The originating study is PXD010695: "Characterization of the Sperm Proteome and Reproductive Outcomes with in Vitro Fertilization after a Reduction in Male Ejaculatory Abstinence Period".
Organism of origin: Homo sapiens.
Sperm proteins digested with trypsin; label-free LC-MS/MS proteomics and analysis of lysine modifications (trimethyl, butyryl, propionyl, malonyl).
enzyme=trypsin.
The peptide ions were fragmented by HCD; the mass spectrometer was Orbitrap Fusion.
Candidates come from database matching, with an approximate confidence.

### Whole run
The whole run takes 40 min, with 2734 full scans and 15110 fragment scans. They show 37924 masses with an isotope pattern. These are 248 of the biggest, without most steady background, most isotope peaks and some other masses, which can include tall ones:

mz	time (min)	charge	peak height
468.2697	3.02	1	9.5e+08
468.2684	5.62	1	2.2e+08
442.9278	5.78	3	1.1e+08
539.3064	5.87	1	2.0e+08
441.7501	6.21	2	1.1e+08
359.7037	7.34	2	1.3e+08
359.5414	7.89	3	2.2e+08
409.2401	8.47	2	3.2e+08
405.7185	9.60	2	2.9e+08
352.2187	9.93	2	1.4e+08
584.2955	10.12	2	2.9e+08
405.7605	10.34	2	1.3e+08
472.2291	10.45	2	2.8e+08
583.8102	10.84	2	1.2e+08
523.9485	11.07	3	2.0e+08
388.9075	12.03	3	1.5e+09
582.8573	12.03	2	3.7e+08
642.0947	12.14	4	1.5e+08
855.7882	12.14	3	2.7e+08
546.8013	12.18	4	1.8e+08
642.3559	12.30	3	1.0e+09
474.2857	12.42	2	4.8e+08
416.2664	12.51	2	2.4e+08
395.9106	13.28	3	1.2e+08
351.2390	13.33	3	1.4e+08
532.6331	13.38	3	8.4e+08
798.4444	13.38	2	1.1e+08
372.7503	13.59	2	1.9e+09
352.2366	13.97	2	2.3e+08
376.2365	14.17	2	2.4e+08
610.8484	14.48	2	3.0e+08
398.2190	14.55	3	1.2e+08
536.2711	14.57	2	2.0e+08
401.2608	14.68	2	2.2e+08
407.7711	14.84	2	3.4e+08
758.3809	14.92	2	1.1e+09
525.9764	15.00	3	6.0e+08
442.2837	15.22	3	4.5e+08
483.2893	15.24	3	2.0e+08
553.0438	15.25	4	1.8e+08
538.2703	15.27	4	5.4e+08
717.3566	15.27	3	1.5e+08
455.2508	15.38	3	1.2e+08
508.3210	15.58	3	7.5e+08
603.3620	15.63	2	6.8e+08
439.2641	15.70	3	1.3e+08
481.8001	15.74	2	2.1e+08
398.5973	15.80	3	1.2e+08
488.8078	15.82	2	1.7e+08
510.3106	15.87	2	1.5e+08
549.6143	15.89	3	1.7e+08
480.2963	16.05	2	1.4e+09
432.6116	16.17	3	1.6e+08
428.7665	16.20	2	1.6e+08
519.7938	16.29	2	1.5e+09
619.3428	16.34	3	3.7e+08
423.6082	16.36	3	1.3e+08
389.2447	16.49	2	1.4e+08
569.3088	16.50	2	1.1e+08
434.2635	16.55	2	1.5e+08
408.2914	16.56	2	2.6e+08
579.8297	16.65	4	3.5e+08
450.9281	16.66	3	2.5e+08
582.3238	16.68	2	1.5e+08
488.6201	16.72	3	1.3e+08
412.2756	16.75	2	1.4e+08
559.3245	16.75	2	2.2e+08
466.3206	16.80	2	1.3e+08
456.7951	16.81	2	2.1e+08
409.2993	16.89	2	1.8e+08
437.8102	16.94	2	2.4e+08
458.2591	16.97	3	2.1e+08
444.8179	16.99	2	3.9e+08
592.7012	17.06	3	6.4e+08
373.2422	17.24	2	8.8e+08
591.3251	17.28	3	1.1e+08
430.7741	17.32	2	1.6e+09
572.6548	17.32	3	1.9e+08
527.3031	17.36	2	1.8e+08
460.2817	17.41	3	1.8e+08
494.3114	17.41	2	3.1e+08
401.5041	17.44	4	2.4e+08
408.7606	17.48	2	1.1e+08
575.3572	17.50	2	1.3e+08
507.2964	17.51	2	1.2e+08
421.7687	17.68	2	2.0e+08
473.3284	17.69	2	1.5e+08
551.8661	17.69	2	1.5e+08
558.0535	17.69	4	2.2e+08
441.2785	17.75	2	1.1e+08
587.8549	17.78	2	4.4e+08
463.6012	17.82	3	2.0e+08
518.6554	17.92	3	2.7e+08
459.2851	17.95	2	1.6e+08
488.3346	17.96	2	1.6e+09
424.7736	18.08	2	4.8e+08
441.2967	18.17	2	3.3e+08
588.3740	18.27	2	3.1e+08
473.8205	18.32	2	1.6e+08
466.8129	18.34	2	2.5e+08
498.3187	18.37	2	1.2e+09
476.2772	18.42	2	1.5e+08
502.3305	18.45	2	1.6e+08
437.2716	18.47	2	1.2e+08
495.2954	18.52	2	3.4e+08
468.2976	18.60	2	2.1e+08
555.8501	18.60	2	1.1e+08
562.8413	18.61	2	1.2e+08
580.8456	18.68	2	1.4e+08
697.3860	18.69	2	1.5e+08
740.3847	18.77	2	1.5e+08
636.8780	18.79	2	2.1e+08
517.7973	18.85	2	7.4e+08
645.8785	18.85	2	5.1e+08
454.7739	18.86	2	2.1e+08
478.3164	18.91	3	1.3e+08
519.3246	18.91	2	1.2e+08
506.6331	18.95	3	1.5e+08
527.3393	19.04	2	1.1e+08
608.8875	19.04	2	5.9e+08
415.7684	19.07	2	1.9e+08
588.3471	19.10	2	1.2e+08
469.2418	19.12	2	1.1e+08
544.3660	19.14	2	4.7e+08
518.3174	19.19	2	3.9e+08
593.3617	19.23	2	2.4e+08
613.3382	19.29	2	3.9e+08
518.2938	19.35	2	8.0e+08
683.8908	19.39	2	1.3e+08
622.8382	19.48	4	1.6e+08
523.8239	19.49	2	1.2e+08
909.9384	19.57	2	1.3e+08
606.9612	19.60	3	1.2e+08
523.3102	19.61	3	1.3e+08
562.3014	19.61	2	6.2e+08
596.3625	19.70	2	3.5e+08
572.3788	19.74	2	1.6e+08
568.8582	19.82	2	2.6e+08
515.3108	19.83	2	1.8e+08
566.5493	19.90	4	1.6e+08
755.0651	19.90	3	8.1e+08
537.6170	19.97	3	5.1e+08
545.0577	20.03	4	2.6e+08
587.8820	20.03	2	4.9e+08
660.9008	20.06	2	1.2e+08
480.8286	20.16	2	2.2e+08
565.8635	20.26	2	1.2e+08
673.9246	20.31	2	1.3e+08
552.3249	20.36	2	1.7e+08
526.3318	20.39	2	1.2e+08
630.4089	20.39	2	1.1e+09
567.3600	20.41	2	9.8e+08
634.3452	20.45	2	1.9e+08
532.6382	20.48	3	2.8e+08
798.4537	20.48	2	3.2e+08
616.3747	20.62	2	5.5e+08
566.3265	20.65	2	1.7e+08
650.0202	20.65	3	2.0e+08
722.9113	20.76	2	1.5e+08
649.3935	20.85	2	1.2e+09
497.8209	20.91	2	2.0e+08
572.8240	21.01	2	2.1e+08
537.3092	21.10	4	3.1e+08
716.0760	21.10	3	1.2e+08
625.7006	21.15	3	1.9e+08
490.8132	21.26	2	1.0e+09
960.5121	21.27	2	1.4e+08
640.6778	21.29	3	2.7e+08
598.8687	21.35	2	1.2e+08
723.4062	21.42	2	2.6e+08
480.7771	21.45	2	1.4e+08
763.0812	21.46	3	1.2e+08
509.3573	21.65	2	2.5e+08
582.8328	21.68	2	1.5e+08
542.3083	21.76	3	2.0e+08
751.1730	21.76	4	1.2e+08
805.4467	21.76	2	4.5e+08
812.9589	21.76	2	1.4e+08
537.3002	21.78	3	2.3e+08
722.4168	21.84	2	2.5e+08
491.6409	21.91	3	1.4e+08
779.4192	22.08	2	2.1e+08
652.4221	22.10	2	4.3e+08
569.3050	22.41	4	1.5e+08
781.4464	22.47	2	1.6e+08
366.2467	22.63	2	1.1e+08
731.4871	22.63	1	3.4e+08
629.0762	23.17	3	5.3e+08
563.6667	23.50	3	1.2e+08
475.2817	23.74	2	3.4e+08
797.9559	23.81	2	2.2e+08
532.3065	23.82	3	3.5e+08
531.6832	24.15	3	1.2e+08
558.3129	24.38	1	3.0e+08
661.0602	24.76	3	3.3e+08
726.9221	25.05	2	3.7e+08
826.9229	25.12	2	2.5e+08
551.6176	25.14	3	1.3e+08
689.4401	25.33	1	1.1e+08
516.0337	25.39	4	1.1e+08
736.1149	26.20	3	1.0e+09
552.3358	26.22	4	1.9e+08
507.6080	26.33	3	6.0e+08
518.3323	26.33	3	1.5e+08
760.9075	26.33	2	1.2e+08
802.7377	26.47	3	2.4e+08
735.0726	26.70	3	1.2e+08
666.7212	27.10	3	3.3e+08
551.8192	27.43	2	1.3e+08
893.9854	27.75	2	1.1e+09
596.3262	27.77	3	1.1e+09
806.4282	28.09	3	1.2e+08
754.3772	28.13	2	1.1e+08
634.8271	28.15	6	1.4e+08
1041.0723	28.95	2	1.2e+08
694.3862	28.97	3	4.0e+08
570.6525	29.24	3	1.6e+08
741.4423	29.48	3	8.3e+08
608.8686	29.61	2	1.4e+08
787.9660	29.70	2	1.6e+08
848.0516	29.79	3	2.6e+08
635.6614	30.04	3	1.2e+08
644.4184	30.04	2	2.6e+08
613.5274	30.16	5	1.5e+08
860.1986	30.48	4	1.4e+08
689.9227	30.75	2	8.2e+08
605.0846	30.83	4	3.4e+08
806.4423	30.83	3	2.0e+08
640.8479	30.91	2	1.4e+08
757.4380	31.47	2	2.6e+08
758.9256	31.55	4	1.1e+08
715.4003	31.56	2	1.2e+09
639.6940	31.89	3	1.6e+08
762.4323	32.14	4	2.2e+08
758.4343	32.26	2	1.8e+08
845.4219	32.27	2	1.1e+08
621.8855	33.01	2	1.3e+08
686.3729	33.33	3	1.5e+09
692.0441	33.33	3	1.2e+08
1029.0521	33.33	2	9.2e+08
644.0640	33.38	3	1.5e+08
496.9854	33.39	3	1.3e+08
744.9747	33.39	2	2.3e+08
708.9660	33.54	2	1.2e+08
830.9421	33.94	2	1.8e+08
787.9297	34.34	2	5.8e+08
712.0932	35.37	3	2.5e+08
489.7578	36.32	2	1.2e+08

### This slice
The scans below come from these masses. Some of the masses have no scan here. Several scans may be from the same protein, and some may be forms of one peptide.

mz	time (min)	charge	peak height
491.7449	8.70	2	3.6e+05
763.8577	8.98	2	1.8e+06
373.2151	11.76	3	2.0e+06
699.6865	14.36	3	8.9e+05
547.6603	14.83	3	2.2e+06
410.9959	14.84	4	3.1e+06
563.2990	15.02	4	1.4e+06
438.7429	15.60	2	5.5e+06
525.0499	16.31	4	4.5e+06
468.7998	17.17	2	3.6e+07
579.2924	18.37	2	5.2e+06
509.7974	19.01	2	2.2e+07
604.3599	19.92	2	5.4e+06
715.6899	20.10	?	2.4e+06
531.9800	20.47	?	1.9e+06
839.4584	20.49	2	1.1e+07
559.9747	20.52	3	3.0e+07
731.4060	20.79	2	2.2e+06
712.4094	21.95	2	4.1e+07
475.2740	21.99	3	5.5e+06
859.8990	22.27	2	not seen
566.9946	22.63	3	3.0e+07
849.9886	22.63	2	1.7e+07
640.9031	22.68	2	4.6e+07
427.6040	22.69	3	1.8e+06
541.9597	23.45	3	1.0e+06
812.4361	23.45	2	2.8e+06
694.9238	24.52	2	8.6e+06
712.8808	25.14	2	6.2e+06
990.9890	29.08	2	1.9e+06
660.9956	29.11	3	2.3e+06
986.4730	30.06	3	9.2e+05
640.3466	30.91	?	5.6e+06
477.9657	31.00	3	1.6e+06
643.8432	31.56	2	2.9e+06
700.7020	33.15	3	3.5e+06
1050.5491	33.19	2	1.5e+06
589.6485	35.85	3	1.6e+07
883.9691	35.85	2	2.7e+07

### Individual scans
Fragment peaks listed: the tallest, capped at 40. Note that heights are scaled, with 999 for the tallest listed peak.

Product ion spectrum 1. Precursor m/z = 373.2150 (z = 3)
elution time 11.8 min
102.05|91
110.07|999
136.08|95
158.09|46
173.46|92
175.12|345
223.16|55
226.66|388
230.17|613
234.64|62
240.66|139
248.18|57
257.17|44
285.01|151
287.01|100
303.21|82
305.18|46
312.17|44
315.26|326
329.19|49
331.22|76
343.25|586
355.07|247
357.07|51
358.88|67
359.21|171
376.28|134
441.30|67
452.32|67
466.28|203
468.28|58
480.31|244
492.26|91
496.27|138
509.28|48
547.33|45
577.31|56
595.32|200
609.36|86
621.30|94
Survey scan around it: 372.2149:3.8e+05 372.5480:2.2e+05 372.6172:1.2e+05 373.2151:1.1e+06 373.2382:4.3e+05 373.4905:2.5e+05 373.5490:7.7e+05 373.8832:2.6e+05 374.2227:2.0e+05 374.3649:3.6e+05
Fragment assignments: -
Shortlist: unknown

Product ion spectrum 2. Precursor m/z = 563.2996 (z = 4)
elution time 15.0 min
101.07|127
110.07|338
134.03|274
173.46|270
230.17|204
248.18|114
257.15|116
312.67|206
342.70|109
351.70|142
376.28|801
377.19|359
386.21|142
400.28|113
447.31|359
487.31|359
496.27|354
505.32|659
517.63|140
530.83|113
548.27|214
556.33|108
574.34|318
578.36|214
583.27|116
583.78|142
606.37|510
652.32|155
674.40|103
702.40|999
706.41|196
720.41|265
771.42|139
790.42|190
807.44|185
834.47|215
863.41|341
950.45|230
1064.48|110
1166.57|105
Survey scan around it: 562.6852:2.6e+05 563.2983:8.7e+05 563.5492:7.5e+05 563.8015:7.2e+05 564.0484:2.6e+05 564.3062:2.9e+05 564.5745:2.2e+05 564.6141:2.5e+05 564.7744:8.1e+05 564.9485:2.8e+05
Fragment assignments: 376.28 (y1), 447.31 (y2), 578.36 (y3), 706.41 (y4), 834.47 (y5), 496.27 (b2), 312.67 (b3 2+), 377.19 (b4 2+), 548.27 (b7 2+), 1166.57 (b8), 583.78 (b8 2+), 652.32 (b9 2+), 101.07 (immonium Q), 110.07 (immonium H), 230.17 (whole tag)
Shortlist:
1. (tmt)-EHQEVQDAHIQQMAK(tmt), near certain, 99%
Protein: Cilia- and flagella- associated protein 210 (CFAP210, Q0VFZ6)

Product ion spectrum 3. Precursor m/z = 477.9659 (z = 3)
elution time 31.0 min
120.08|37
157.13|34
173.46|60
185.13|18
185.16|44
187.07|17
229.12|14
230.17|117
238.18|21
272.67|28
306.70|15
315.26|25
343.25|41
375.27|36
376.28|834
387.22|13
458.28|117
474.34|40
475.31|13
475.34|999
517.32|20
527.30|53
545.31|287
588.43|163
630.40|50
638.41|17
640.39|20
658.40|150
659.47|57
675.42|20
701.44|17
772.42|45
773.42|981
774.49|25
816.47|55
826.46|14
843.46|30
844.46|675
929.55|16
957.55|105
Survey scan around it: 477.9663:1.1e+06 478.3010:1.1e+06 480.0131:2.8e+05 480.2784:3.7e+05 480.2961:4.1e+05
Fragment assignments: 376.28 (y1), 475.34 (y2), 238.18 (y2 2+), 588.43 (y3), 659.47 (y4), 774.49 (y5), 343.25 (b1), 458.28 (b2), 545.31 (b3), 658.40 (b4), 773.42 (b5), 844.46 (b6), 957.55 (b7), 527.30 (b3-H2O), 640.39 (b4-H2O), 826.46 (b6-H2O), 315.26 (a1), 517.32 (a3), 630.40 (a4), 816.47 (a6), 929.55 (a7), 157.13 (AL-CO internal), 185.13 (AL internal), 187.07 (DA internal), 229.12 (LD internal), 230.17 (whole tag)
Shortlist:
1. (tmt)-IDSLDALVK(tmt), near certain, 99%
Protein: Dynein regulatory complex subunit 3 (DRC3, Q9H069)

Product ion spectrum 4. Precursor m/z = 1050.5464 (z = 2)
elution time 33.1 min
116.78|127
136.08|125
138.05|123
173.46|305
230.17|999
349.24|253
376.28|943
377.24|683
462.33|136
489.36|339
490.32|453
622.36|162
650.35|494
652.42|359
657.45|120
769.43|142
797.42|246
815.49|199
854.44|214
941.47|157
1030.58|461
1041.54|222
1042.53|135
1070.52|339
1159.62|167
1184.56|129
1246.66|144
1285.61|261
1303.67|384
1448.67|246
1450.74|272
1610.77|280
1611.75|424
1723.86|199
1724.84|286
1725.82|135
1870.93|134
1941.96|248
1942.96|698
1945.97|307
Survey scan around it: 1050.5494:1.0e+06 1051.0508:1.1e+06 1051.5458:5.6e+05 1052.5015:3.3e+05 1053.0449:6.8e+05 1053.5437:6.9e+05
Fragment assignments: 376.28 (y1), 489.36 (y2), 652.42 (y3), 815.49 (y4), 1030.58 (y7), 1159.62 (y8), 1246.66 (y9), 1303.67 (y10), 1450.74 (y11), 1610.77 (y12), 1723.86 (y13), 377.24 (b1), 490.32 (b2), 650.35 (b3), 797.42 (b4), 854.44 (b5), 941.47 (b6), 1070.52 (b7), 1184.56 (b9), 1285.61 (b10), 1448.67 (b11), 1611.75 (b12), 349.24 (a1), 462.33 (a2), 622.36 (a3), 769.43 (a4), 1042.53 (a7), 1041.54 (prec-H2O 2+), 136.08 (immonium Y), 230.17 (whole tag)
Shortlist:
1. (tmt)-FLC(cam)FGSEGGTYYIK(tmt), near certain, 99%
Protein: RNA-binding protein RO60 (RO60, P10155)

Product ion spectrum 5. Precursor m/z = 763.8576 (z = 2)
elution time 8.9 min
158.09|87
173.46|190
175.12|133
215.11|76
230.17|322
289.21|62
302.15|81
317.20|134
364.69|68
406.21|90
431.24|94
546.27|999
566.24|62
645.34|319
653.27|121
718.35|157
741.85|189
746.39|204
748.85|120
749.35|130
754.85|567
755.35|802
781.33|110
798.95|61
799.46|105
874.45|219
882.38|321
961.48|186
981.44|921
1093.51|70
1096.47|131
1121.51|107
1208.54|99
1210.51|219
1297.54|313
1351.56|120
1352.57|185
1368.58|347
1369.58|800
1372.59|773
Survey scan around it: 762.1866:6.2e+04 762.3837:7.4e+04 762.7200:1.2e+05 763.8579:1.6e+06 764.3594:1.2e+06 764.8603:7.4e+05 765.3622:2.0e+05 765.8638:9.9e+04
Fragment assignments: 175.12 (y1), 406.21 (y4), 566.24 (y5), 653.27 (y6), 781.33 (y7), 882.38 (y8), 981.44 (y9), 1096.47 (y10), 1210.51 (y11), 317.20 (b1), 431.24 (b2), 546.27 (b3), 645.34 (b4), 746.39 (b5), 874.45 (b6), 961.48 (b7), 1121.51 (b8), 1208.54 (b9), 158.09 (y1-NH3), 215.11 (y2-NH3), 302.15 (y3-NH3), 289.21 (a1), 1093.51 (a8), 754.85 (prec-H2O 2+), 755.35 (prec-NH3 2+), 230.17 (whole tag)
Shortlist:
1. (tmt)-SNDVTQSC(cam)SSGR, near certain, 99%
Protein: Endosome/lysosome-associated apoptosis and autophagy regulator 1 (ELAPOR1, Q6UXG2)

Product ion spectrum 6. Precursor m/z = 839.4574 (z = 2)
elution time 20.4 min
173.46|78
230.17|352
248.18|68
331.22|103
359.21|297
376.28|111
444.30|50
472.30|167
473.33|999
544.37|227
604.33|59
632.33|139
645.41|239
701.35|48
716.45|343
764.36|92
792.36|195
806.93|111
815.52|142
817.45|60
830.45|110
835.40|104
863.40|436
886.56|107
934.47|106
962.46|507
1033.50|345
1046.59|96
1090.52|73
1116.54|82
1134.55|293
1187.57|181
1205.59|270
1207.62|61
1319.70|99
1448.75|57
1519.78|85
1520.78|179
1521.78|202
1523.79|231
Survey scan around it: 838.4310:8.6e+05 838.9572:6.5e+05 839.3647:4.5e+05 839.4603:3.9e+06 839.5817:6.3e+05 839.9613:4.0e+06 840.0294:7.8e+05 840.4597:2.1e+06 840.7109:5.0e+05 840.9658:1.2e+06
Fragment assignments: 376.28 (y1), 473.33 (y2), 544.37 (y3), 645.41 (y4), 716.45 (y5), 815.52 (y6), 886.56 (y7), 1046.59 (y8), 1319.70 (y10), 359.21 (b1), 472.30 (b2), 632.33 (b3), 792.36 (b4), 863.40 (b5), 962.46 (b6), 1033.50 (b7), 1134.55 (b8), 1205.59 (b9), 1116.54 (b8-H2O), 1187.57 (b9-H2O), 331.22 (a1), 444.30 (a2), 604.33 (a3), 764.36 (a4), 835.40 (a5), 934.47 (a6), 830.45 (prec-H2O 2+), 230.17 (whole tag)
Shortlist:
1. (tmt)-ELC(cam)C(cam)AVATAPK(tmt), near certain, 99%
Protein: Sperm-associated microtubule inner protein 5 (SPMIP5, Q8WW14)

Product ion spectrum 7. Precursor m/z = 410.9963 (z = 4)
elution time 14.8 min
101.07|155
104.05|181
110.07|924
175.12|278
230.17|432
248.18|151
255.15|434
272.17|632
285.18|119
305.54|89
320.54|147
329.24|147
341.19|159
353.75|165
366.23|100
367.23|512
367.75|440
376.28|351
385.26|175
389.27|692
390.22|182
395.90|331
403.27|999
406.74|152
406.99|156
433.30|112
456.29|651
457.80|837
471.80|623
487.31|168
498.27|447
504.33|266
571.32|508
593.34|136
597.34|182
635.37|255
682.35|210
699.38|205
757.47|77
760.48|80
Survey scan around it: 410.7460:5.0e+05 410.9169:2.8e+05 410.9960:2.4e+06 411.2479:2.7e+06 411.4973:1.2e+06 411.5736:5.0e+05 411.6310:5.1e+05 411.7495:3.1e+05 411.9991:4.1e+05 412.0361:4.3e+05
Fragment assignments: 175.12 (y1), 272.17 (y2), 385.26 (y3), 456.29 (y4), 571.32 (y5), 699.38 (y6), 367.75 (b2 2+), 403.27 (b3 2+), 471.80 (b4 2+), 593.34 (b6 2+), 395.90 (b6 3+), 255.15 (y2-NH3), 682.35 (y6-NH3), 341.19 (y6-H2O 2+), 406.74 (prec-NH3 4+), 101.07 (immonium Q), 110.07 (immonium H), 230.17 (whole tag), 406.99 (prec-NH3 4+ iso1)
Shortlist:
1. (tmt)-FK(tmt)AHQDALPR, near certain, 99%
Protein: Carnitine O-acetyltransferase (CRAT, P43155)

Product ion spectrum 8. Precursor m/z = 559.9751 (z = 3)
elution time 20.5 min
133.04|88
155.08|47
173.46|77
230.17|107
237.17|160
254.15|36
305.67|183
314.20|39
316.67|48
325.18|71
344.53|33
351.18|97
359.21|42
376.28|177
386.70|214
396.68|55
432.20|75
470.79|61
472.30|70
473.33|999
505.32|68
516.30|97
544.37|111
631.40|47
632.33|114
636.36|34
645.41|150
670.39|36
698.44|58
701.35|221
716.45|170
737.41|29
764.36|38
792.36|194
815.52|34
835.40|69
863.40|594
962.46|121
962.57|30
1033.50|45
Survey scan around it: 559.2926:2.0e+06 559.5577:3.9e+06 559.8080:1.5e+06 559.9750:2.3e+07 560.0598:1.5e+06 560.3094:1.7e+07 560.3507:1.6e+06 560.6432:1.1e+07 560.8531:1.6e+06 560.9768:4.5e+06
Same neutral mass as scan 6, in a different charge state and at about the same time. Recurring here: scan 6's b6, b7, y1, y2, y3, y4, y5 and y6.
Fragment assignments: 376.28 (y1), 473.33 (y2), 237.17 (y2 2+), 544.37 (y3), 645.41 (y4), 716.45 (y5), 815.52 (y6), 359.21 (b1), 472.30 (b2), 632.33 (b3), 792.36 (b4), 863.40 (b5), 962.46 (b6), 1033.50 (b7), 698.44 (y5-H2O), 764.36 (a4), 835.40 (a5), 133.04 (immonium C(cam)), 230.17 (whole tag)
Shortlist:
1. (tmt)-ELC(cam)C(cam)AVATAPK(tmt), near certain, 99%
Protein: Sperm-associated microtubule inner protein 5 (SPMIP5, Q8WW14)

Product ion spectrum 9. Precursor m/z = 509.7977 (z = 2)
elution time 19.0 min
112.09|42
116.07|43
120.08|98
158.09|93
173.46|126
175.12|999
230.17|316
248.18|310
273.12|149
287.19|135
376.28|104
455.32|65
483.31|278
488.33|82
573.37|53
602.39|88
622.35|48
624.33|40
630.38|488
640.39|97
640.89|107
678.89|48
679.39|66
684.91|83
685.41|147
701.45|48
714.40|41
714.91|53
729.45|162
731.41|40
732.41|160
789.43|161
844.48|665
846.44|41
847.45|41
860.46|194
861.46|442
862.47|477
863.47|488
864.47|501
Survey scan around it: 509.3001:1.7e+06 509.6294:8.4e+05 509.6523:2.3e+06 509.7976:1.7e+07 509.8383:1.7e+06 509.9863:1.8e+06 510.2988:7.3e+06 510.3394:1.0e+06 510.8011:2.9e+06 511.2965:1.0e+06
Fragment assignments: 175.12 (y1), 732.41 (y6), 287.19 (b1), 483.31 (b3), 630.38 (b4), 729.45 (b5), 844.48 (b6), 158.09 (y1-NH3), 273.12 (y2-NH3), 455.32 (a3), 602.39 (a4), 701.45 (a5), 112.09 (immonium R-NH3), 120.08 (immonium F), 230.17 (whole tag)
Shortlist:
1. (tmt)-GPVFVDR, near certain, 98%
Protein: Cilia- and flagella- associated protein 210 (CFAP210, Q0VFZ6)

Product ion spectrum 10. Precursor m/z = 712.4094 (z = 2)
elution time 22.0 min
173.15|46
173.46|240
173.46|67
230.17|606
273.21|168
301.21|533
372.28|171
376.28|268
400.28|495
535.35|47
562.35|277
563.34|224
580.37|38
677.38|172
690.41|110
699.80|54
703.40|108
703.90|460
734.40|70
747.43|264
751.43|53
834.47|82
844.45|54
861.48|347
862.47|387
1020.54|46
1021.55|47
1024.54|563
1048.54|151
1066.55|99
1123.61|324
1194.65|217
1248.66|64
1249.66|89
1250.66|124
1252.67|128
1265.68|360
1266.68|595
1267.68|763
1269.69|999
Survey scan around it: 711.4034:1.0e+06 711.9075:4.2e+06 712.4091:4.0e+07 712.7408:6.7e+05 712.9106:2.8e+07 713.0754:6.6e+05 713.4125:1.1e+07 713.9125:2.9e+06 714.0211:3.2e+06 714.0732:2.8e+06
Fragment assignments: 376.28 (y1), 562.35 (y2), 690.41 (y3), 747.43 (y4), 861.48 (y5), 1024.54 (y6), 1123.61 (y7), 301.21 (b1), 400.28 (b2), 563.34 (b3), 677.38 (b4), 734.40 (b5), 862.47 (b6), 1048.54 (b7), 844.45 (b6-H2O), 273.21 (a1), 372.28 (a2), 535.35 (a3), 834.47 (a6), 1020.54 (a7), 703.40 (prec-H2O 2+), 703.90 (prec-NH3 2+), 230.17 (whole tag), 1021.55 (a7 iso1)
Shortlist:
1. (tmt)-AVYNGQWK(tmt), near certain, 99%
Protein: Epididymal sperm-binding protein 1 (ELSPBP1, Q96BH3)

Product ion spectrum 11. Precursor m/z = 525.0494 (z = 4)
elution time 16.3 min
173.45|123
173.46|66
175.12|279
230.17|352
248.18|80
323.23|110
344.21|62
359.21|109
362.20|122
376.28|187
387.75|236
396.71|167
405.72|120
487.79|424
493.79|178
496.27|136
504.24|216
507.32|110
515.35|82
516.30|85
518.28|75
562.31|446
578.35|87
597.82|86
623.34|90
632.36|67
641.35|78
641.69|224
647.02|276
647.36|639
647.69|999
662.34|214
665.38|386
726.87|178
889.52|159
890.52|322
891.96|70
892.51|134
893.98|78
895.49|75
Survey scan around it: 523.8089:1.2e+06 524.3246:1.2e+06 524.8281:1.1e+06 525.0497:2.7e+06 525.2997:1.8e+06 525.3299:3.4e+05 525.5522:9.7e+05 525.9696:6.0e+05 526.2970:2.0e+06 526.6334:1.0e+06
Fragment assignments: 175.12 (y1), 323.23 (y3 2+), 387.75 (y4 2+), 487.79 (y6 2+), 562.31 (b5 2+), 597.82 (b6 2+), 662.34 (b7 2+), 726.87 (b8 2+), 641.69 (b10 3+), 515.35 (y2-NH3), 230.17 (whole tag)
Shortlist:
1. (tmt)-YEEK(tmt)DAEEIK(tmt)R, very likely, 95%
Protein: Cilia- and flagella- associated protein 210 (CFAP210, Q0VFZ6)

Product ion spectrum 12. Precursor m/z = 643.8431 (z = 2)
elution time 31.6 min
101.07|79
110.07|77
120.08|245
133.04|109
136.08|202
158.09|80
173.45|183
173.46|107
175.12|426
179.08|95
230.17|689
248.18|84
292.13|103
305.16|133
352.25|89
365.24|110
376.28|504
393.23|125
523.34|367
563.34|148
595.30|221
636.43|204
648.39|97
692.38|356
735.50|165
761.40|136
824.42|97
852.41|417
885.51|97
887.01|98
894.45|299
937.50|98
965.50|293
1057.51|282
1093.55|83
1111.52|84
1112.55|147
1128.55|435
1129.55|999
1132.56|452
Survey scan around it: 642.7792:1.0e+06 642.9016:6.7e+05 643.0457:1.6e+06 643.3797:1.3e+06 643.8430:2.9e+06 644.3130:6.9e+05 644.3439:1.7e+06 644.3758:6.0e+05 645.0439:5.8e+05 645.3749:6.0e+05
Fragment assignments: 175.12 (y1), 595.30 (y4), 894.45 (y7), 393.23 (b1), 563.34 (b3), 692.38 (b4), 852.41 (b5), 965.50 (b6), 158.09 (y1-NH3), 305.16 (y2-NH3), 365.24 (a1), 824.42 (a5), 937.50 (a6), 120.08 (immonium F), 133.04 (immonium C(cam)), 136.08 (immonium Y), 230.17 (whole tag)
Shortlist:
1. (tmt)-YGLEC(cam)LFR, near certain, 99%
Protein: La-related protein 1 (LARP1, Q6PKG0) (or a close relative)

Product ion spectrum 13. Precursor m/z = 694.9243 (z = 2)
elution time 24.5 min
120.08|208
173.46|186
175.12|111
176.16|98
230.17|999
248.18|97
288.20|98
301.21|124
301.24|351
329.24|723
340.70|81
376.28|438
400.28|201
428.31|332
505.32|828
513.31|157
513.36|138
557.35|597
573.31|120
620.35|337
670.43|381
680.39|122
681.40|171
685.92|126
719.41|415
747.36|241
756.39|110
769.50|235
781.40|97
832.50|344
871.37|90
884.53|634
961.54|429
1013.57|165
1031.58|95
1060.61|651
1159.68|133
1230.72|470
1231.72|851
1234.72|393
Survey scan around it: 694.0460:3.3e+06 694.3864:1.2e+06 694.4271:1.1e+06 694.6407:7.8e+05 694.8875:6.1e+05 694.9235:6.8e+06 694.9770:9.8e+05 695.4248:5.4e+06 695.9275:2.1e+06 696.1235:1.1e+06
Fragment assignments: 376.28 (y1), 505.32 (y2), 620.35 (y3), 719.41 (y4), 832.50 (y5), 961.54 (y6), 1060.61 (y7), 329.24 (b1), 428.31 (b2), 557.35 (b3), 670.43 (b4), 769.50 (b5), 884.53 (b6), 1013.57 (b7), 301.24 (a1), 685.92 (prec-H2O 2+), 230.17 (whole tag)
Shortlist:
1. (tmt)-VVEIVDEK(tmt), near certain, 99%
Protein: La-related protein 1 (LARP1, Q6PKG0)

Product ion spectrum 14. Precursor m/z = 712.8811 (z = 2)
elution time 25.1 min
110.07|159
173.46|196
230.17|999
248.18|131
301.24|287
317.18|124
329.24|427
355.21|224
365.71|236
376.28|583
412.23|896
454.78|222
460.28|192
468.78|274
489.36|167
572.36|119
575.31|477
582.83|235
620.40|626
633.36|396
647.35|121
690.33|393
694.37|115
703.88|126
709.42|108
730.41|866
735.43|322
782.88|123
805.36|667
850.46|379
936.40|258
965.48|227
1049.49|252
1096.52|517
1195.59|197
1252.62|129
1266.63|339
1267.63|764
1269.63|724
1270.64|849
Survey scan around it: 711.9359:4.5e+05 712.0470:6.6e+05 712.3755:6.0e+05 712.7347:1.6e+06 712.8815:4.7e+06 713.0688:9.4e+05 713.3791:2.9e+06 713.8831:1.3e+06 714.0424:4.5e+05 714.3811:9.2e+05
Fragment assignments: 376.28 (y1), 489.36 (y2), 620.40 (y3), 735.43 (y4), 850.46 (y5), 965.48 (y6), 1096.52 (y7), 329.24 (b1), 460.28 (b2), 575.31 (b3), 690.33 (b4), 805.36 (b5), 936.40 (b6), 1049.49 (b7), 301.24 (a1), 703.88 (prec-H2O 2+), 230.17 (whole tag)
Shortlist:
1. (tmt)-VMDDDMLK(tmt), near certain, 99%
Protein: Dynein regulatory complex subunit 3 (DRC3, Q9H069)
Another precursor seems to contribute: (tmt)-IATGHNIIDELPPC(cam)K(tmt) (3+), giving 572.36 (b4), 633.36 (y3), 709.42 (b5), 730.41 (y4)

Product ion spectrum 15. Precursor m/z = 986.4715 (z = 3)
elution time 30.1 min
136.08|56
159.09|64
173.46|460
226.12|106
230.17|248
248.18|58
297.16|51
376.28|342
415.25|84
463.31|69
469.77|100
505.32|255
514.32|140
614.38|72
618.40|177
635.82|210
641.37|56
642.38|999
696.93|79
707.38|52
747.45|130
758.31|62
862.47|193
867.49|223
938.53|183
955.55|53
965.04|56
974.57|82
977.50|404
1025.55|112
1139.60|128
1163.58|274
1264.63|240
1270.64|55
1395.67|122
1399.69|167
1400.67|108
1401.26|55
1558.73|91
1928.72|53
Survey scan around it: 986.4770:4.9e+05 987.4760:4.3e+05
Fragment assignments: 376.28 (y1), 505.32 (y2), 618.40 (y3), 747.45 (y4), 862.47 (y5), 977.50 (y6), 1163.58 (y7), 1264.63 (y8), 1395.67 (y9), 1558.73 (y10), 415.25 (b2), 514.32 (b3), 642.38 (b4), 867.49 (b6), 938.53 (b7), 1025.55 (b8), 1139.60 (b9), 1270.64 (b10), 1399.69 (b11), 614.38 (a4), 226.12 (QP internal), 297.16 (PQA internal), 136.08 (immonium Y), 159.09 (immonium W), 230.17 (whole tag)
Shortlist:
1. (tmt)-GQVQPQASNMEYMTWDDELEK(tmt), near certain, 99%
Protein: Cysteine-rich secretory protein LCCL domain-containing 2 (CRISPLD2, Q9H0B8)

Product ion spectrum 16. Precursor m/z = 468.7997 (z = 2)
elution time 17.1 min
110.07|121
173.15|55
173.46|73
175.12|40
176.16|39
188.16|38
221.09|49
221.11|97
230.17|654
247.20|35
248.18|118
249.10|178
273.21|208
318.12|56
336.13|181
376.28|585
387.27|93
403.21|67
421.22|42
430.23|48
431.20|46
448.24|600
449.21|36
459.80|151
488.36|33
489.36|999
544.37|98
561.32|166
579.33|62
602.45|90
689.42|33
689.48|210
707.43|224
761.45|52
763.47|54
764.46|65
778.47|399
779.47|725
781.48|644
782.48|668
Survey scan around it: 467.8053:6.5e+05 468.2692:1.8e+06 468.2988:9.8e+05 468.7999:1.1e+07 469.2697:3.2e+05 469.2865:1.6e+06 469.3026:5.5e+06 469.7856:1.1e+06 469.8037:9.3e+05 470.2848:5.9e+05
Fragment assignments: -
Shortlist: unidentified

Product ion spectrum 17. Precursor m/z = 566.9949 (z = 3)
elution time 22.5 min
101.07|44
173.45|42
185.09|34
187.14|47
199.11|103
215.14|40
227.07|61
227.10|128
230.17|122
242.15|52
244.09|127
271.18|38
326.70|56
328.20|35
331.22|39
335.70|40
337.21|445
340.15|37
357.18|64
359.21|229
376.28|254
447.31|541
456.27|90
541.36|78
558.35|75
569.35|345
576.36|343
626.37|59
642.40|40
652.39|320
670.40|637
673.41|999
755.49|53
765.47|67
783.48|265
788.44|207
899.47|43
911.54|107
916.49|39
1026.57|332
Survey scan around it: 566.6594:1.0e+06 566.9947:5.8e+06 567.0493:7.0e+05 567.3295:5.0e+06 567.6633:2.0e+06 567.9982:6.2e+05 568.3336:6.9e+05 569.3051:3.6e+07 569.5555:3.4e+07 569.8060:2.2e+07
Fragment assignments: 376.28 (y1), 447.31 (y2), 576.36 (y3), 673.41 (y4), 337.21 (y4 2+), 788.44 (y5), 916.49 (y6), 359.21 (b1), 456.27 (b2), 569.35 (b3), 670.40 (b4), 783.48 (b5), 911.54 (b6), 1026.57 (b7), 558.35 (y3-H2O), 328.20 (y4-H2O 2+), 899.47 (y6-NH3), 652.39 (b4-H2O), 765.47 (b5-H2O), 331.22 (a1), 541.36 (a3), 642.40 (a4), 755.49 (a5), 187.14 (IT-CO internal), 199.11 (PE-CO internal), 215.14 (IT internal), 227.10 (PE internal), 242.15 (LQ internal), 244.09 (QD internal), 357.18 (LQD internal), 101.07 (immonium Q), 230.17 (whole tag)
Shortlist:
1. (tmt)-EPITLQDPEAK(tmt), near certain, 99%
Protein: NADH-cytochrome b5 reductase 2 (CYB5R2, Q6BCY4)

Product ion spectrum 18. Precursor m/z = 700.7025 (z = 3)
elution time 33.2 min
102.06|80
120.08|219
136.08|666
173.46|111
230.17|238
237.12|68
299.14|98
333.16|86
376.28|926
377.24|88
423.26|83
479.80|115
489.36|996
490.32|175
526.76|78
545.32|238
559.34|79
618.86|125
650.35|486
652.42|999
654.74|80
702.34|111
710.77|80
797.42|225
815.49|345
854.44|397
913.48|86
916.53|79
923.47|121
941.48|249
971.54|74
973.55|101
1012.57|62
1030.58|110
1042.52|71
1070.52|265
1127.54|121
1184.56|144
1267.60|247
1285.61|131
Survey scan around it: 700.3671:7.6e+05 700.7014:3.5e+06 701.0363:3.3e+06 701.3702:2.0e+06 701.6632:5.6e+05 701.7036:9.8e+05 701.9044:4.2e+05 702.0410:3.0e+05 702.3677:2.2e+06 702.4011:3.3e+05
Same neutral mass as scan 4, in a different charge state and at about the same time. Shared peaks include scan 4's b7, b9, b10, y1, y2, y3, y4 and y7.
Fragment assignments: 376.28 (y1), 489.36 (y2), 652.42 (y3), 815.49 (y4), 916.53 (y5), 973.55 (y6), 1030.58 (y7), 377.24 (b1), 490.32 (b2), 650.35 (b3), 797.42 (b4), 854.44 (b5), 941.48 (b6), 1070.52 (b7), 1127.54 (b8), 1184.56 (b9), 1285.61 (b10), 1012.57 (y7-H2O), 923.47 (b6-H2O), 1267.60 (b10-H2O), 913.48 (a6), 1042.52 (a7), 102.06 (immonium E), 120.08 (immonium F), 136.08 (immonium Y), 230.17 (whole tag)
Shortlist:
1. (tmt)-FLC(cam)FGSEGGTYYIK(tmt), near certain, 99%
Protein: RNA-binding protein RO60 (RO60, P10155)

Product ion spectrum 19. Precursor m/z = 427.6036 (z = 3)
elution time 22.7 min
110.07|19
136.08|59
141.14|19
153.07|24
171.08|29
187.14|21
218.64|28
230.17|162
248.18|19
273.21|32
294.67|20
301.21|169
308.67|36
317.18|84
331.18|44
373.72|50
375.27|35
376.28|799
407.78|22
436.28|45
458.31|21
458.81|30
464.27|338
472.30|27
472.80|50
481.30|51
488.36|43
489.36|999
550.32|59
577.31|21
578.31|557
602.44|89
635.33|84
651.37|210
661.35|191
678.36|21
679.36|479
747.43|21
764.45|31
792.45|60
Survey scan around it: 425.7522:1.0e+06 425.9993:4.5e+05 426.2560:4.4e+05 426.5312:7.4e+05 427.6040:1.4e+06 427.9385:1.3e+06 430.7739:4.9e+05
Fragment assignments: 376.28 (y1), 489.36 (y2), 602.44 (y3), 301.21 (b1), 464.27 (b2), 578.31 (b3), 679.36 (b4), 792.45 (b5), 661.35 (b4-H2O), 273.21 (a1), 436.28 (a2), 550.32 (a3), 651.37 (a4), 764.45 (a5), 136.08 (immonium Y), 230.17 (whole tag)
Shortlist:
1. (tmt)-AYNTLIK(tmt), near certain, 99%
Protein: Carnitine O-acetyltransferase (CRAT, P43155)

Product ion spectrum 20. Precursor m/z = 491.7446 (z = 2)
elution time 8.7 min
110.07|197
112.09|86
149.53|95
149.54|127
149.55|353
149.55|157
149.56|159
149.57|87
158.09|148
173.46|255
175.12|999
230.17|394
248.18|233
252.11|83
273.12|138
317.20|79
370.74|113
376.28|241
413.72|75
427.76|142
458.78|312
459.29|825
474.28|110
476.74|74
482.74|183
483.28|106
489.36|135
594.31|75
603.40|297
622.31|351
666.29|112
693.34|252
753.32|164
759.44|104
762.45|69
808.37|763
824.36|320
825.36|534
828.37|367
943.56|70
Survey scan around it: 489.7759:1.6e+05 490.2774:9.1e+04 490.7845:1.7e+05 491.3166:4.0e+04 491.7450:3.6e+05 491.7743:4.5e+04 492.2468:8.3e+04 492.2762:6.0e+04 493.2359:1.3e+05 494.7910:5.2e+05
Fragment assignments: 175.12 (y1), 666.29 (y6), 317.20 (b1), 622.31 (b4), 693.34 (b5), 808.37 (b6), 158.09 (y1-NH3), 273.12 (y2-NH3), 594.31 (a4), 482.74 (prec-H2O 2+), 112.09 (immonium R-NH3), 230.17 (whole tag)
Shortlist:
1. (tmt)-SSSMADR, very likely, 95%
Protein: BAG family molecular chaperone regulator 2 (BAG2, O95816)

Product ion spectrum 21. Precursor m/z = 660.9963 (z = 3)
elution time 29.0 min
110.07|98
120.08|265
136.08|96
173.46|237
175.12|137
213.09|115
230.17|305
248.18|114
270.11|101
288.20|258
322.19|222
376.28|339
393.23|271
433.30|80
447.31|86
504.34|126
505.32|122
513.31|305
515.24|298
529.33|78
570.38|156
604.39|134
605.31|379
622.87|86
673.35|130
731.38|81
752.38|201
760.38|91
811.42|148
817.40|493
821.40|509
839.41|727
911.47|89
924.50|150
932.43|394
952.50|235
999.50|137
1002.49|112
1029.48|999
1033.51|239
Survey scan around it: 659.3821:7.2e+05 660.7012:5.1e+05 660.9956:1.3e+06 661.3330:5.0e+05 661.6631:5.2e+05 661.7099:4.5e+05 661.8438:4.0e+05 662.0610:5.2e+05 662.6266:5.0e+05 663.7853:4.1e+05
Fragment assignments: 175.12 (y1), 513.31 (y5), 673.35 (y6), 760.38 (y7), 817.40 (y8), 932.43 (y9), 1029.48 (y10), 515.24 (y10 2+), 393.23 (b1), 605.31 (b3), 752.38 (b4), 839.41 (b5), 952.50 (b6), 821.40 (b5-H2O), 811.42 (a5), 924.50 (a6), 213.09 (PD internal), 270.11 (PDG internal), 120.08 (immonium F), 136.08 (immonium Y), 230.17 (whole tag)
Shortlist:
1. (tmt)-YPDFSIPDGSC(cam)PALGR, near certain, 99%
Protein: Sperm-associated microtubule inner protein 5 (SPMIP5, Q8WW14)

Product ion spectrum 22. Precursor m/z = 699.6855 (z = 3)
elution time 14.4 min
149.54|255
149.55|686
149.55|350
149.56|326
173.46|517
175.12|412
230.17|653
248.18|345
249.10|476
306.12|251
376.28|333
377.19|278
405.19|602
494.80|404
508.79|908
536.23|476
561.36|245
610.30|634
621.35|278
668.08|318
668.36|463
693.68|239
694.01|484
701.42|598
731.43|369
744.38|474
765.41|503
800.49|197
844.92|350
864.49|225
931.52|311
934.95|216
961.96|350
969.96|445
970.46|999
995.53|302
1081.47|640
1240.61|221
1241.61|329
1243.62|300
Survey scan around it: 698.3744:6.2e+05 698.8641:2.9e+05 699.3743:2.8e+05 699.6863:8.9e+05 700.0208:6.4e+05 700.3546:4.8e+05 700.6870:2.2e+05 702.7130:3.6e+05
Fragment assignments: 175.12 (y1), 610.30 (y5), 1081.47 (y9), 508.79 (b5 2+), 621.35 (b7 2+), 744.38 (b9 2+), 844.92 (b11 2+), 693.68 (prec-H2O 3+), 694.01 (prec-NH3 3+), 230.17 (whole tag)
Shortlist:
1. (tmt)-GEK(tmt)NEPQMDSNYAR, very likely, 90%
Protein: Myocardin-related transcription factor B (MRTFB, Q9ULH7)

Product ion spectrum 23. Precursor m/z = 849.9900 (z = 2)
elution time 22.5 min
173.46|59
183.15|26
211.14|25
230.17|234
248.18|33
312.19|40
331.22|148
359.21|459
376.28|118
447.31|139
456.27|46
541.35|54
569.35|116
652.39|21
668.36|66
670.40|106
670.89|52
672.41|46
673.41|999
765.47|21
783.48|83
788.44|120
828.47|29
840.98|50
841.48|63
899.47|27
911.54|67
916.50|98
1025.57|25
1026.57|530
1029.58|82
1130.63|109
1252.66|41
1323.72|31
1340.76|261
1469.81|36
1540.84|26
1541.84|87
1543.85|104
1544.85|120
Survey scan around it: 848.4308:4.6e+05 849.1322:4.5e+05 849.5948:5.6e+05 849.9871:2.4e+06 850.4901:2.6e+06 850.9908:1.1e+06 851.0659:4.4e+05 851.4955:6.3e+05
Same neutral mass as scan 17, at another charge and at about the same time. Recurring here: that scan's b5, b6, b7, y1, y2, y4, y5 and y6.
Fragment assignments: 376.28 (y1), 447.31 (y2), 673.41 (y4), 788.44 (y5), 916.50 (y6), 1029.58 (y7), 1130.63 (y8), 1340.76 (y10), 670.89 (y10 2+), 359.21 (b1), 456.27 (b2), 569.35 (b3), 670.40 (b4), 783.48 (b5), 911.54 (b6), 1026.57 (b7), 1252.66 (b9), 899.47 (y6-NH3), 652.39 (b4-H2O), 765.47 (b5-H2O), 331.22 (a1), 541.35 (a3), 840.98 (prec-H2O 2+), 183.15 (PI-CO internal), 211.14 (PI internal), 312.19 (PIT internal), 668.36 (PITLQD internal), 230.17 (whole tag), 841.48 (prec-H2O 2+ iso1)
Shortlist:
1. (tmt)-EPITLQDPEAK(tmt), near certain, 99%
Protein: NADH-cytochrome b5 reductase 2 (CYB5R2, Q6BCY4)

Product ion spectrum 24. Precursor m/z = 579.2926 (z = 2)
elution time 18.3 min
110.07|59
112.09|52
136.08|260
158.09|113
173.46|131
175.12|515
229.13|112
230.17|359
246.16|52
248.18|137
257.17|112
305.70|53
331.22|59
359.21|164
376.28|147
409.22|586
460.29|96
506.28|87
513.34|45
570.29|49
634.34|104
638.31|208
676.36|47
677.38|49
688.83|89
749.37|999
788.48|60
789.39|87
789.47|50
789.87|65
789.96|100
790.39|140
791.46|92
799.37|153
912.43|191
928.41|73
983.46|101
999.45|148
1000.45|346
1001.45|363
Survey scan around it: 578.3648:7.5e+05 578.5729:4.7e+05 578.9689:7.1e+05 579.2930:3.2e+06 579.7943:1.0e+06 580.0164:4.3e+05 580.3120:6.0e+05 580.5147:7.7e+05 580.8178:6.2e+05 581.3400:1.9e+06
Fragment assignments: 175.12 (y1), 246.16 (y2), 409.22 (y3), 799.37 (y6), 359.21 (b1), 506.28 (b2), 634.34 (b3), 749.37 (b4), 912.43 (b5), 983.46 (b6), 158.09 (y1-NH3), 229.13 (y2-NH3), 331.22 (a1), 570.29 (prec-H2O 2+), 112.09 (immonium R-NH3), 136.08 (immonium Y), 230.17 (whole tag)
Shortlist:
1. (tmt)-EFQDYAR, near certain, 99%
Protein: Cilia- and flagella- associated protein 210 (CFAP210, Q0VFZ6)

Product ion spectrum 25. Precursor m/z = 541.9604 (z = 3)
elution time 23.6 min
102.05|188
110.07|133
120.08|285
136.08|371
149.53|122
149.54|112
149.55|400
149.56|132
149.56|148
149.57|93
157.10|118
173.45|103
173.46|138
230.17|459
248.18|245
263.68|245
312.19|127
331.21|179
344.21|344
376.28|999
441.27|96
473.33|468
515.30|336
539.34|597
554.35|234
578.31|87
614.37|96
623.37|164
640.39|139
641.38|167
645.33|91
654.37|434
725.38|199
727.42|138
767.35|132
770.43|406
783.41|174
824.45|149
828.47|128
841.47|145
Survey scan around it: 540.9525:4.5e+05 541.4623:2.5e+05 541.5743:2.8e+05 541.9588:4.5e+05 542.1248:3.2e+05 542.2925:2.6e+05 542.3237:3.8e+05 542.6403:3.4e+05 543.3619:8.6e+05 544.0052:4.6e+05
Fragment assignments: 376.28 (y1), 539.34 (y2), 654.37 (y3), 783.41 (y4), 344.21 (b1), 441.27 (b2), 554.35 (b3), 641.38 (b4), 770.43 (b5), 841.47 (b6), 623.37 (b4-H2O), 102.05 (immonium E), 136.08 (immonium Y), 230.17 (whole tag)
Shortlist:
1. (tmt)-NPISEAEDYK(tmt), near certain, 99%
Protein: Dynein regulatory complex subunit 3 (DRC3, Q9H069)

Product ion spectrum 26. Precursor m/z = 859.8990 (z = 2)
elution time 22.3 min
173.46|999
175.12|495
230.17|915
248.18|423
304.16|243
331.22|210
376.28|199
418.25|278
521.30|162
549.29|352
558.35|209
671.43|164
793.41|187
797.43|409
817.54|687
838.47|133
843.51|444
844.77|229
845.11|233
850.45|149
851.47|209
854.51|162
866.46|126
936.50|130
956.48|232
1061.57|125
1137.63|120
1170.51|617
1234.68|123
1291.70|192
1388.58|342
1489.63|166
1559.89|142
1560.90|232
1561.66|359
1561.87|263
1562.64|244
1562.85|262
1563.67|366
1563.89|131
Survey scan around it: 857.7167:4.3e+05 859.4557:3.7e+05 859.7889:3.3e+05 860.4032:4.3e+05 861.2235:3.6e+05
Fragment assignments: 175.12 (y1), 304.16 (y2), 1170.51 (y9), 1388.58 (y11), 331.22 (b1), 418.25 (b2), 549.29 (b3), 793.41 (b5), 956.48 (b6), 521.30 (a3), 230.17 (whole tag)
Shortlist:
1. (tmt)-TSMPFYNSEEER, near certain, 99%
Protein: Zinc finger MYND domain-containing protein 12 (ZMYND12, Q9H0C1)

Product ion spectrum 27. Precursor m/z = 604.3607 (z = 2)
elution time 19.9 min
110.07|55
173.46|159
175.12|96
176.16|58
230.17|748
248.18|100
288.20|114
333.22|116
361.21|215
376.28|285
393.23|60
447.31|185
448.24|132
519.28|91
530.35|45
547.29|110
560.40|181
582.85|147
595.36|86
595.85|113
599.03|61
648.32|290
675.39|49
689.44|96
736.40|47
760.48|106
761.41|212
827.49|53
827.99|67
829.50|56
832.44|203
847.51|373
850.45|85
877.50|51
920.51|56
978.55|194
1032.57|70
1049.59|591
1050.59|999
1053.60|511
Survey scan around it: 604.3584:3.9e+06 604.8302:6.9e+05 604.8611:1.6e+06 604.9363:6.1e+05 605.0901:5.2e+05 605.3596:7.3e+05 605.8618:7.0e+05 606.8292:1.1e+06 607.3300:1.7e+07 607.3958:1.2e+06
Fragment assignments: 376.28 (y1), 447.31 (y2), 560.40 (y3), 689.44 (y4), 760.48 (y5), 847.51 (y6), 361.21 (b1), 448.24 (b2), 519.28 (b3), 648.32 (b4), 761.41 (b5), 832.44 (b6), 829.50 (y6-H2O), 333.22 (a1), 595.36 (prec-H2O 2+), 230.17 (whole tag), 595.85 (prec-H2O 2+ iso1)
Shortlist:
1. (tmt)-MSAELAK(tmt), near certain, 99%
Protein: La-related protein 1 (LARP1, Q6PKG0)

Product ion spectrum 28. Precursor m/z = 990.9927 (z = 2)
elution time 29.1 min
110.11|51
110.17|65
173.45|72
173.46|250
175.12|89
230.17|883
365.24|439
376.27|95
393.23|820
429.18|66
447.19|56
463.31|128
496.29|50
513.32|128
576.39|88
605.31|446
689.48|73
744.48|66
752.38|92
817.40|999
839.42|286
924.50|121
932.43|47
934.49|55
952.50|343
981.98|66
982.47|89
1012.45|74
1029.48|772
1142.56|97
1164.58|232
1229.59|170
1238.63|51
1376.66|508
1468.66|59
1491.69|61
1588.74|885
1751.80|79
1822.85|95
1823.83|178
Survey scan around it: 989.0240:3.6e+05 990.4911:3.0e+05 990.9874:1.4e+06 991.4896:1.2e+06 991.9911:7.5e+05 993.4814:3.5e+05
The same neutral mass as scan 21, in a different charge state and at about the same time. The peaks in common include scan 21's b4, b5, b6, y1, y5, y8, y9 and y10.
Fragment assignments: 175.12 (y1), 513.32 (y5), 817.40 (y8), 932.43 (y9), 1029.48 (y10), 1142.56 (y11), 1229.59 (y12), 1376.66 (y13), 1491.69 (y14), 1588.74 (y15), 393.23 (b1), 605.31 (b3), 752.38 (b4), 839.42 (b5), 952.50 (b6), 1164.58 (b8), 1468.66 (b11), 496.29 (y5-NH3), 1012.45 (y10-NH3), 934.49 (b6-H2O), 365.24 (a1), 924.50 (a6), 981.98 (prec-H2O 2+), 982.47 (prec-NH3 2+), 447.19 (PDFS internal), 230.17 (whole tag)
Shortlist:
1. (tmt)-YPDFSIPDGSC(cam)PALGR, near certain, 99%
Protein: Sperm-associated microtubule inner protein 5 (SPMIP5, Q8WW14)

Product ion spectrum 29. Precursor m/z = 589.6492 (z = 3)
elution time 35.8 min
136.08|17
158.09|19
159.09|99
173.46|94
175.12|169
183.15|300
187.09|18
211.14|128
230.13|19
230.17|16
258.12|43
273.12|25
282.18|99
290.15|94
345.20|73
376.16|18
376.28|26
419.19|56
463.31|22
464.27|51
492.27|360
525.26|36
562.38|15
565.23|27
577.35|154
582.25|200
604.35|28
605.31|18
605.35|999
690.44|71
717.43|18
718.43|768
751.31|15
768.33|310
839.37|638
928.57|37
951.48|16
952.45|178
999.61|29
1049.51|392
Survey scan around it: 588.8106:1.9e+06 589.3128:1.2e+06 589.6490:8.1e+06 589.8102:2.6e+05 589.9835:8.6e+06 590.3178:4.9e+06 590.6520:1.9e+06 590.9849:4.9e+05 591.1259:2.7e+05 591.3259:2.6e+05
Fragment assignments: 175.12 (y1), 290.15 (y2), 419.19 (y3), 582.25 (y4), 768.33 (y5), 839.37 (y6), 952.45 (y7), 1049.51 (y8), 525.26 (y8 2+), 345.20 (b1), 492.27 (b2), 605.35 (b3), 718.43 (b4), 928.57 (b6), 999.61 (b7), 158.09 (y1-NH3), 273.12 (y2-NH3), 565.23 (y4-NH3), 751.31 (y5-NH3), 376.16 (y5-NH3 2+), 464.27 (a2), 577.35 (a3), 690.44 (a4), 183.15 (IP-CO internal), 211.14 (IP internal), 230.13 (AW-CO internal), 258.12 (AW internal), 282.18 (PIA internal), 136.08 (immonium Y), 159.09 (immonium W), 230.17 (whole tag)
Shortlist:
1. (tmt)-DFLIPIAWYEDR, near certain, 99%
Protein: Homogentisate 1,2-dioxygenase (HGD, Q93099)

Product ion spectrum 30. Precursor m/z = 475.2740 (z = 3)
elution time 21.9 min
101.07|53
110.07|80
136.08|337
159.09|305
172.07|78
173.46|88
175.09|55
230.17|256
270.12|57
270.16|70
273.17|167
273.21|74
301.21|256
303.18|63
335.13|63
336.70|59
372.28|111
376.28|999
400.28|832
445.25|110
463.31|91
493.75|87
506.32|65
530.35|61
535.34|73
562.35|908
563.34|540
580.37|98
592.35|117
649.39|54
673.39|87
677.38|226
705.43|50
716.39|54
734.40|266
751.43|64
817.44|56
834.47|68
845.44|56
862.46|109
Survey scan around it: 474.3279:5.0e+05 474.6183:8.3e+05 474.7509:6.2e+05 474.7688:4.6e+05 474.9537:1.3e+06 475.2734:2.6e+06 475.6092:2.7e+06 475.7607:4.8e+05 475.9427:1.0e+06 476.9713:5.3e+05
Same neutral mass as scan 10, at another charge and at about the same time. Shared peaks include scan 10's b1, b2, b3, b4, b5, b6, y1 and y2.
Fragment assignments: 376.28 (y1), 562.35 (y2), 301.21 (b1), 400.28 (b2), 563.34 (b3), 677.38 (b4), 734.40 (b5), 862.46 (b6), 273.17 (y2-NH3 2+), 673.39 (y3-NH3), 716.39 (b5-H2O), 845.44 (b6-NH3), 273.21 (a1), 372.28 (a2), 535.34 (a3), 649.39 (a4), 834.47 (a6), 172.07 (NG internal), 335.13 (YNG internal), 101.07 (immonium Q), 136.08 (immonium Y), 159.09 (immonium W), 230.17 (whole tag)
Shortlist:
1. (tmt)-AVYNGQWK(tmt), near certain, 99%
Protein: Epididymal sperm-binding protein 1 (ELSPBP1, Q96BH3)

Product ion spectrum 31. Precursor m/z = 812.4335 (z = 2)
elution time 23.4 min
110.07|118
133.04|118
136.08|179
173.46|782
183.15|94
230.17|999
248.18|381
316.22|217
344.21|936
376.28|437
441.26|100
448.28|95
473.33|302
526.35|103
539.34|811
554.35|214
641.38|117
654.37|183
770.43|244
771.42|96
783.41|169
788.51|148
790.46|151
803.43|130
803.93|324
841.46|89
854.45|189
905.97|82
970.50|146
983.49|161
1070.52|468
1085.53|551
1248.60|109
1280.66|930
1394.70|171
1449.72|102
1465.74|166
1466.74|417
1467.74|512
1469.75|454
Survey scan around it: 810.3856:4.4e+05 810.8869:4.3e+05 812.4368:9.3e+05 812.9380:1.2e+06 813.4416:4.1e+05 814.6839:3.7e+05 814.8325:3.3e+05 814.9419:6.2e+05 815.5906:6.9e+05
The same neutral mass as scan 25, in a different charge state and at about the same time. The peaks in common include that scan's b3, b4, b5, b6, y1, y2, y3 and y4.
Fragment assignments: 376.28 (y1), 539.34 (y2), 654.37 (y3), 783.41 (y4), 854.45 (y5), 983.49 (y6), 1070.52 (y7), 1280.66 (y9), 344.21 (b1), 441.26 (b2), 554.35 (b3), 641.38 (b4), 770.43 (b5), 841.46 (b6), 970.50 (b7), 1085.53 (b8), 1248.60 (b9), 316.22 (a1), 526.35 (a3), 803.43 (prec-H2O 2+), 803.93 (prec-NH3 2+), 136.08 (immonium Y), 230.17 (whole tag)
Shortlist:
1. (tmt)-NPISEAEDYK(tmt), near certain, 99%
Protein: Dynein regulatory complex subunit 3 (DRC3, Q9H069)

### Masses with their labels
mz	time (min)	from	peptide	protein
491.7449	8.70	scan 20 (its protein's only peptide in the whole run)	(tmt)-SSSMADR	BAG2 (rests on one peptide)
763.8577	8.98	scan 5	(tmt)-SNDVTQSC(cam)SSGR	ELAPOR1
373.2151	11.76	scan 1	unknown	-
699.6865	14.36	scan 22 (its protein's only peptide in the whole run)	(tmt)-GEK(tmt)NEPQMDSNYAR	MRTFB (rests on one peptide)
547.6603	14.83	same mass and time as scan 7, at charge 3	(tmt)-FK(tmt)AHQDALPR	CRAT
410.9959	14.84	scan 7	(tmt)-FK(tmt)AHQDALPR	CRAT
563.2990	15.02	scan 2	(tmt)-EHQEVQDAHIQQMAK(tmt)	CFAP210
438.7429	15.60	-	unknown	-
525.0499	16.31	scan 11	(tmt)-YEEK(tmt)DAEEIK(tmt)R	CFAP210
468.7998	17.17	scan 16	unknown	-
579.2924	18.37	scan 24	(tmt)-EFQDYAR	CFAP210
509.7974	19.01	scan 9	(tmt)-GPVFVDR	CFAP210
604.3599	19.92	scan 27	(tmt)-MSAELAK(tmt)	LARP1
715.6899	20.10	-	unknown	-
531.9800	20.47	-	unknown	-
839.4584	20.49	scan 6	(tmt)-ELC(cam)C(cam)AVATAPK(tmt)	SPMIP5
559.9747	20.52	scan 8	(tmt)-ELC(cam)C(cam)AVATAPK(tmt)	SPMIP5
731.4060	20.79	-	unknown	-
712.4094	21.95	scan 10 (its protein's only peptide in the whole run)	(tmt)-AVYNGQWK(tmt)	ELSPBP1 (rests on one peptide)
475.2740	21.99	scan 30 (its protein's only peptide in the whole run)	(tmt)-AVYNGQWK(tmt)	ELSPBP1 (rests on one peptide)
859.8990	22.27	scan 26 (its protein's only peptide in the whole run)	(tmt)-TSMPFYNSEEER	ZMYND12 (rests on one peptide)
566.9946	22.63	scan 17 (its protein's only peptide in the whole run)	(tmt)-EPITLQDPEAK(tmt)	CYB5R2 (rests on one peptide)
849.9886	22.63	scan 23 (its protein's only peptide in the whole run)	(tmt)-EPITLQDPEAK(tmt)	CYB5R2 (rests on one peptide)
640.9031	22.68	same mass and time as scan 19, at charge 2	(tmt)-AYNTLIK(tmt)	CRAT
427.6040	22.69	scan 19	(tmt)-AYNTLIK(tmt)	CRAT
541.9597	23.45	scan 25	(tmt)-NPISEAEDYK(tmt)	DRC3
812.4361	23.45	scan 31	(tmt)-NPISEAEDYK(tmt)	DRC3
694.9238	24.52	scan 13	(tmt)-VVEIVDEK(tmt)	LARP1
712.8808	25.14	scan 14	(tmt)-VMDDDMLK(tmt)	DRC3
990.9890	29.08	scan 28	(tmt)-YPDFSIPDGSC(cam)PALGR	SPMIP5
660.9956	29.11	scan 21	(tmt)-YPDFSIPDGSC(cam)PALGR	SPMIP5
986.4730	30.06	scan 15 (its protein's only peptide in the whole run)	(tmt)-GQVQPQASNMEYMTWDDELEK(tmt)	CRISPLD2 (rests on one peptide)
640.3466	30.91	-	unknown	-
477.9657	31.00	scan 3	(tmt)-IDSLDALVK(tmt)	DRC3
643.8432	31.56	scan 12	(tmt)-YGLEC(cam)LFR	LARP1 (or a close relative)
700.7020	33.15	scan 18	(tmt)-FLC(cam)FGSEGGTYYIK(tmt)	RO60
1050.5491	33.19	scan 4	(tmt)-FLC(cam)FGSEGGTYYIK(tmt)	RO60
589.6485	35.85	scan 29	(tmt)-DFLIPIAWYEDR	HGD
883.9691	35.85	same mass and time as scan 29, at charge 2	(tmt)-DFLIPIAWYEDR	HGD

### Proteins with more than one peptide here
- Scans 2, 9, 11 and 24: 4 peptides of Cilia- and flagella- associated protein 210 (CFAP210, Q0VFZ6). These scans cover residues 235-245, 427-441, 470-476 and 506-512 of its 552 residues.
- Scans 3, 14, 25 and 31: 3 peptides of Dynein regulatory complex subunit 3 (DRC3, Q9H069). These scans cover residues 12-19, 124-132 and 166-175 of its 523 residues.
- Scans 6, 8, 21 and 28: 2 peptides of Sperm-associated microtubule inner protein 5 (SPMIP5, Q8WW14). These scans cover residues 55-65 and 180-195 of its 234 residues.
- Scans 7 and 19: 2 peptides of Carnitine O-acetyltransferase (CRAT, P43155). These scans cover residues 28-37 and 262-268 of its 626 residues.
- Scans 12, 13 and 27: 3 peptides of La-related protein 1 (LARP1, Q6PKG0). These scans cover residues 466-473, 671-677 and 949-956 of its 1096 residues. 1 of the peptides could also come from a close relative.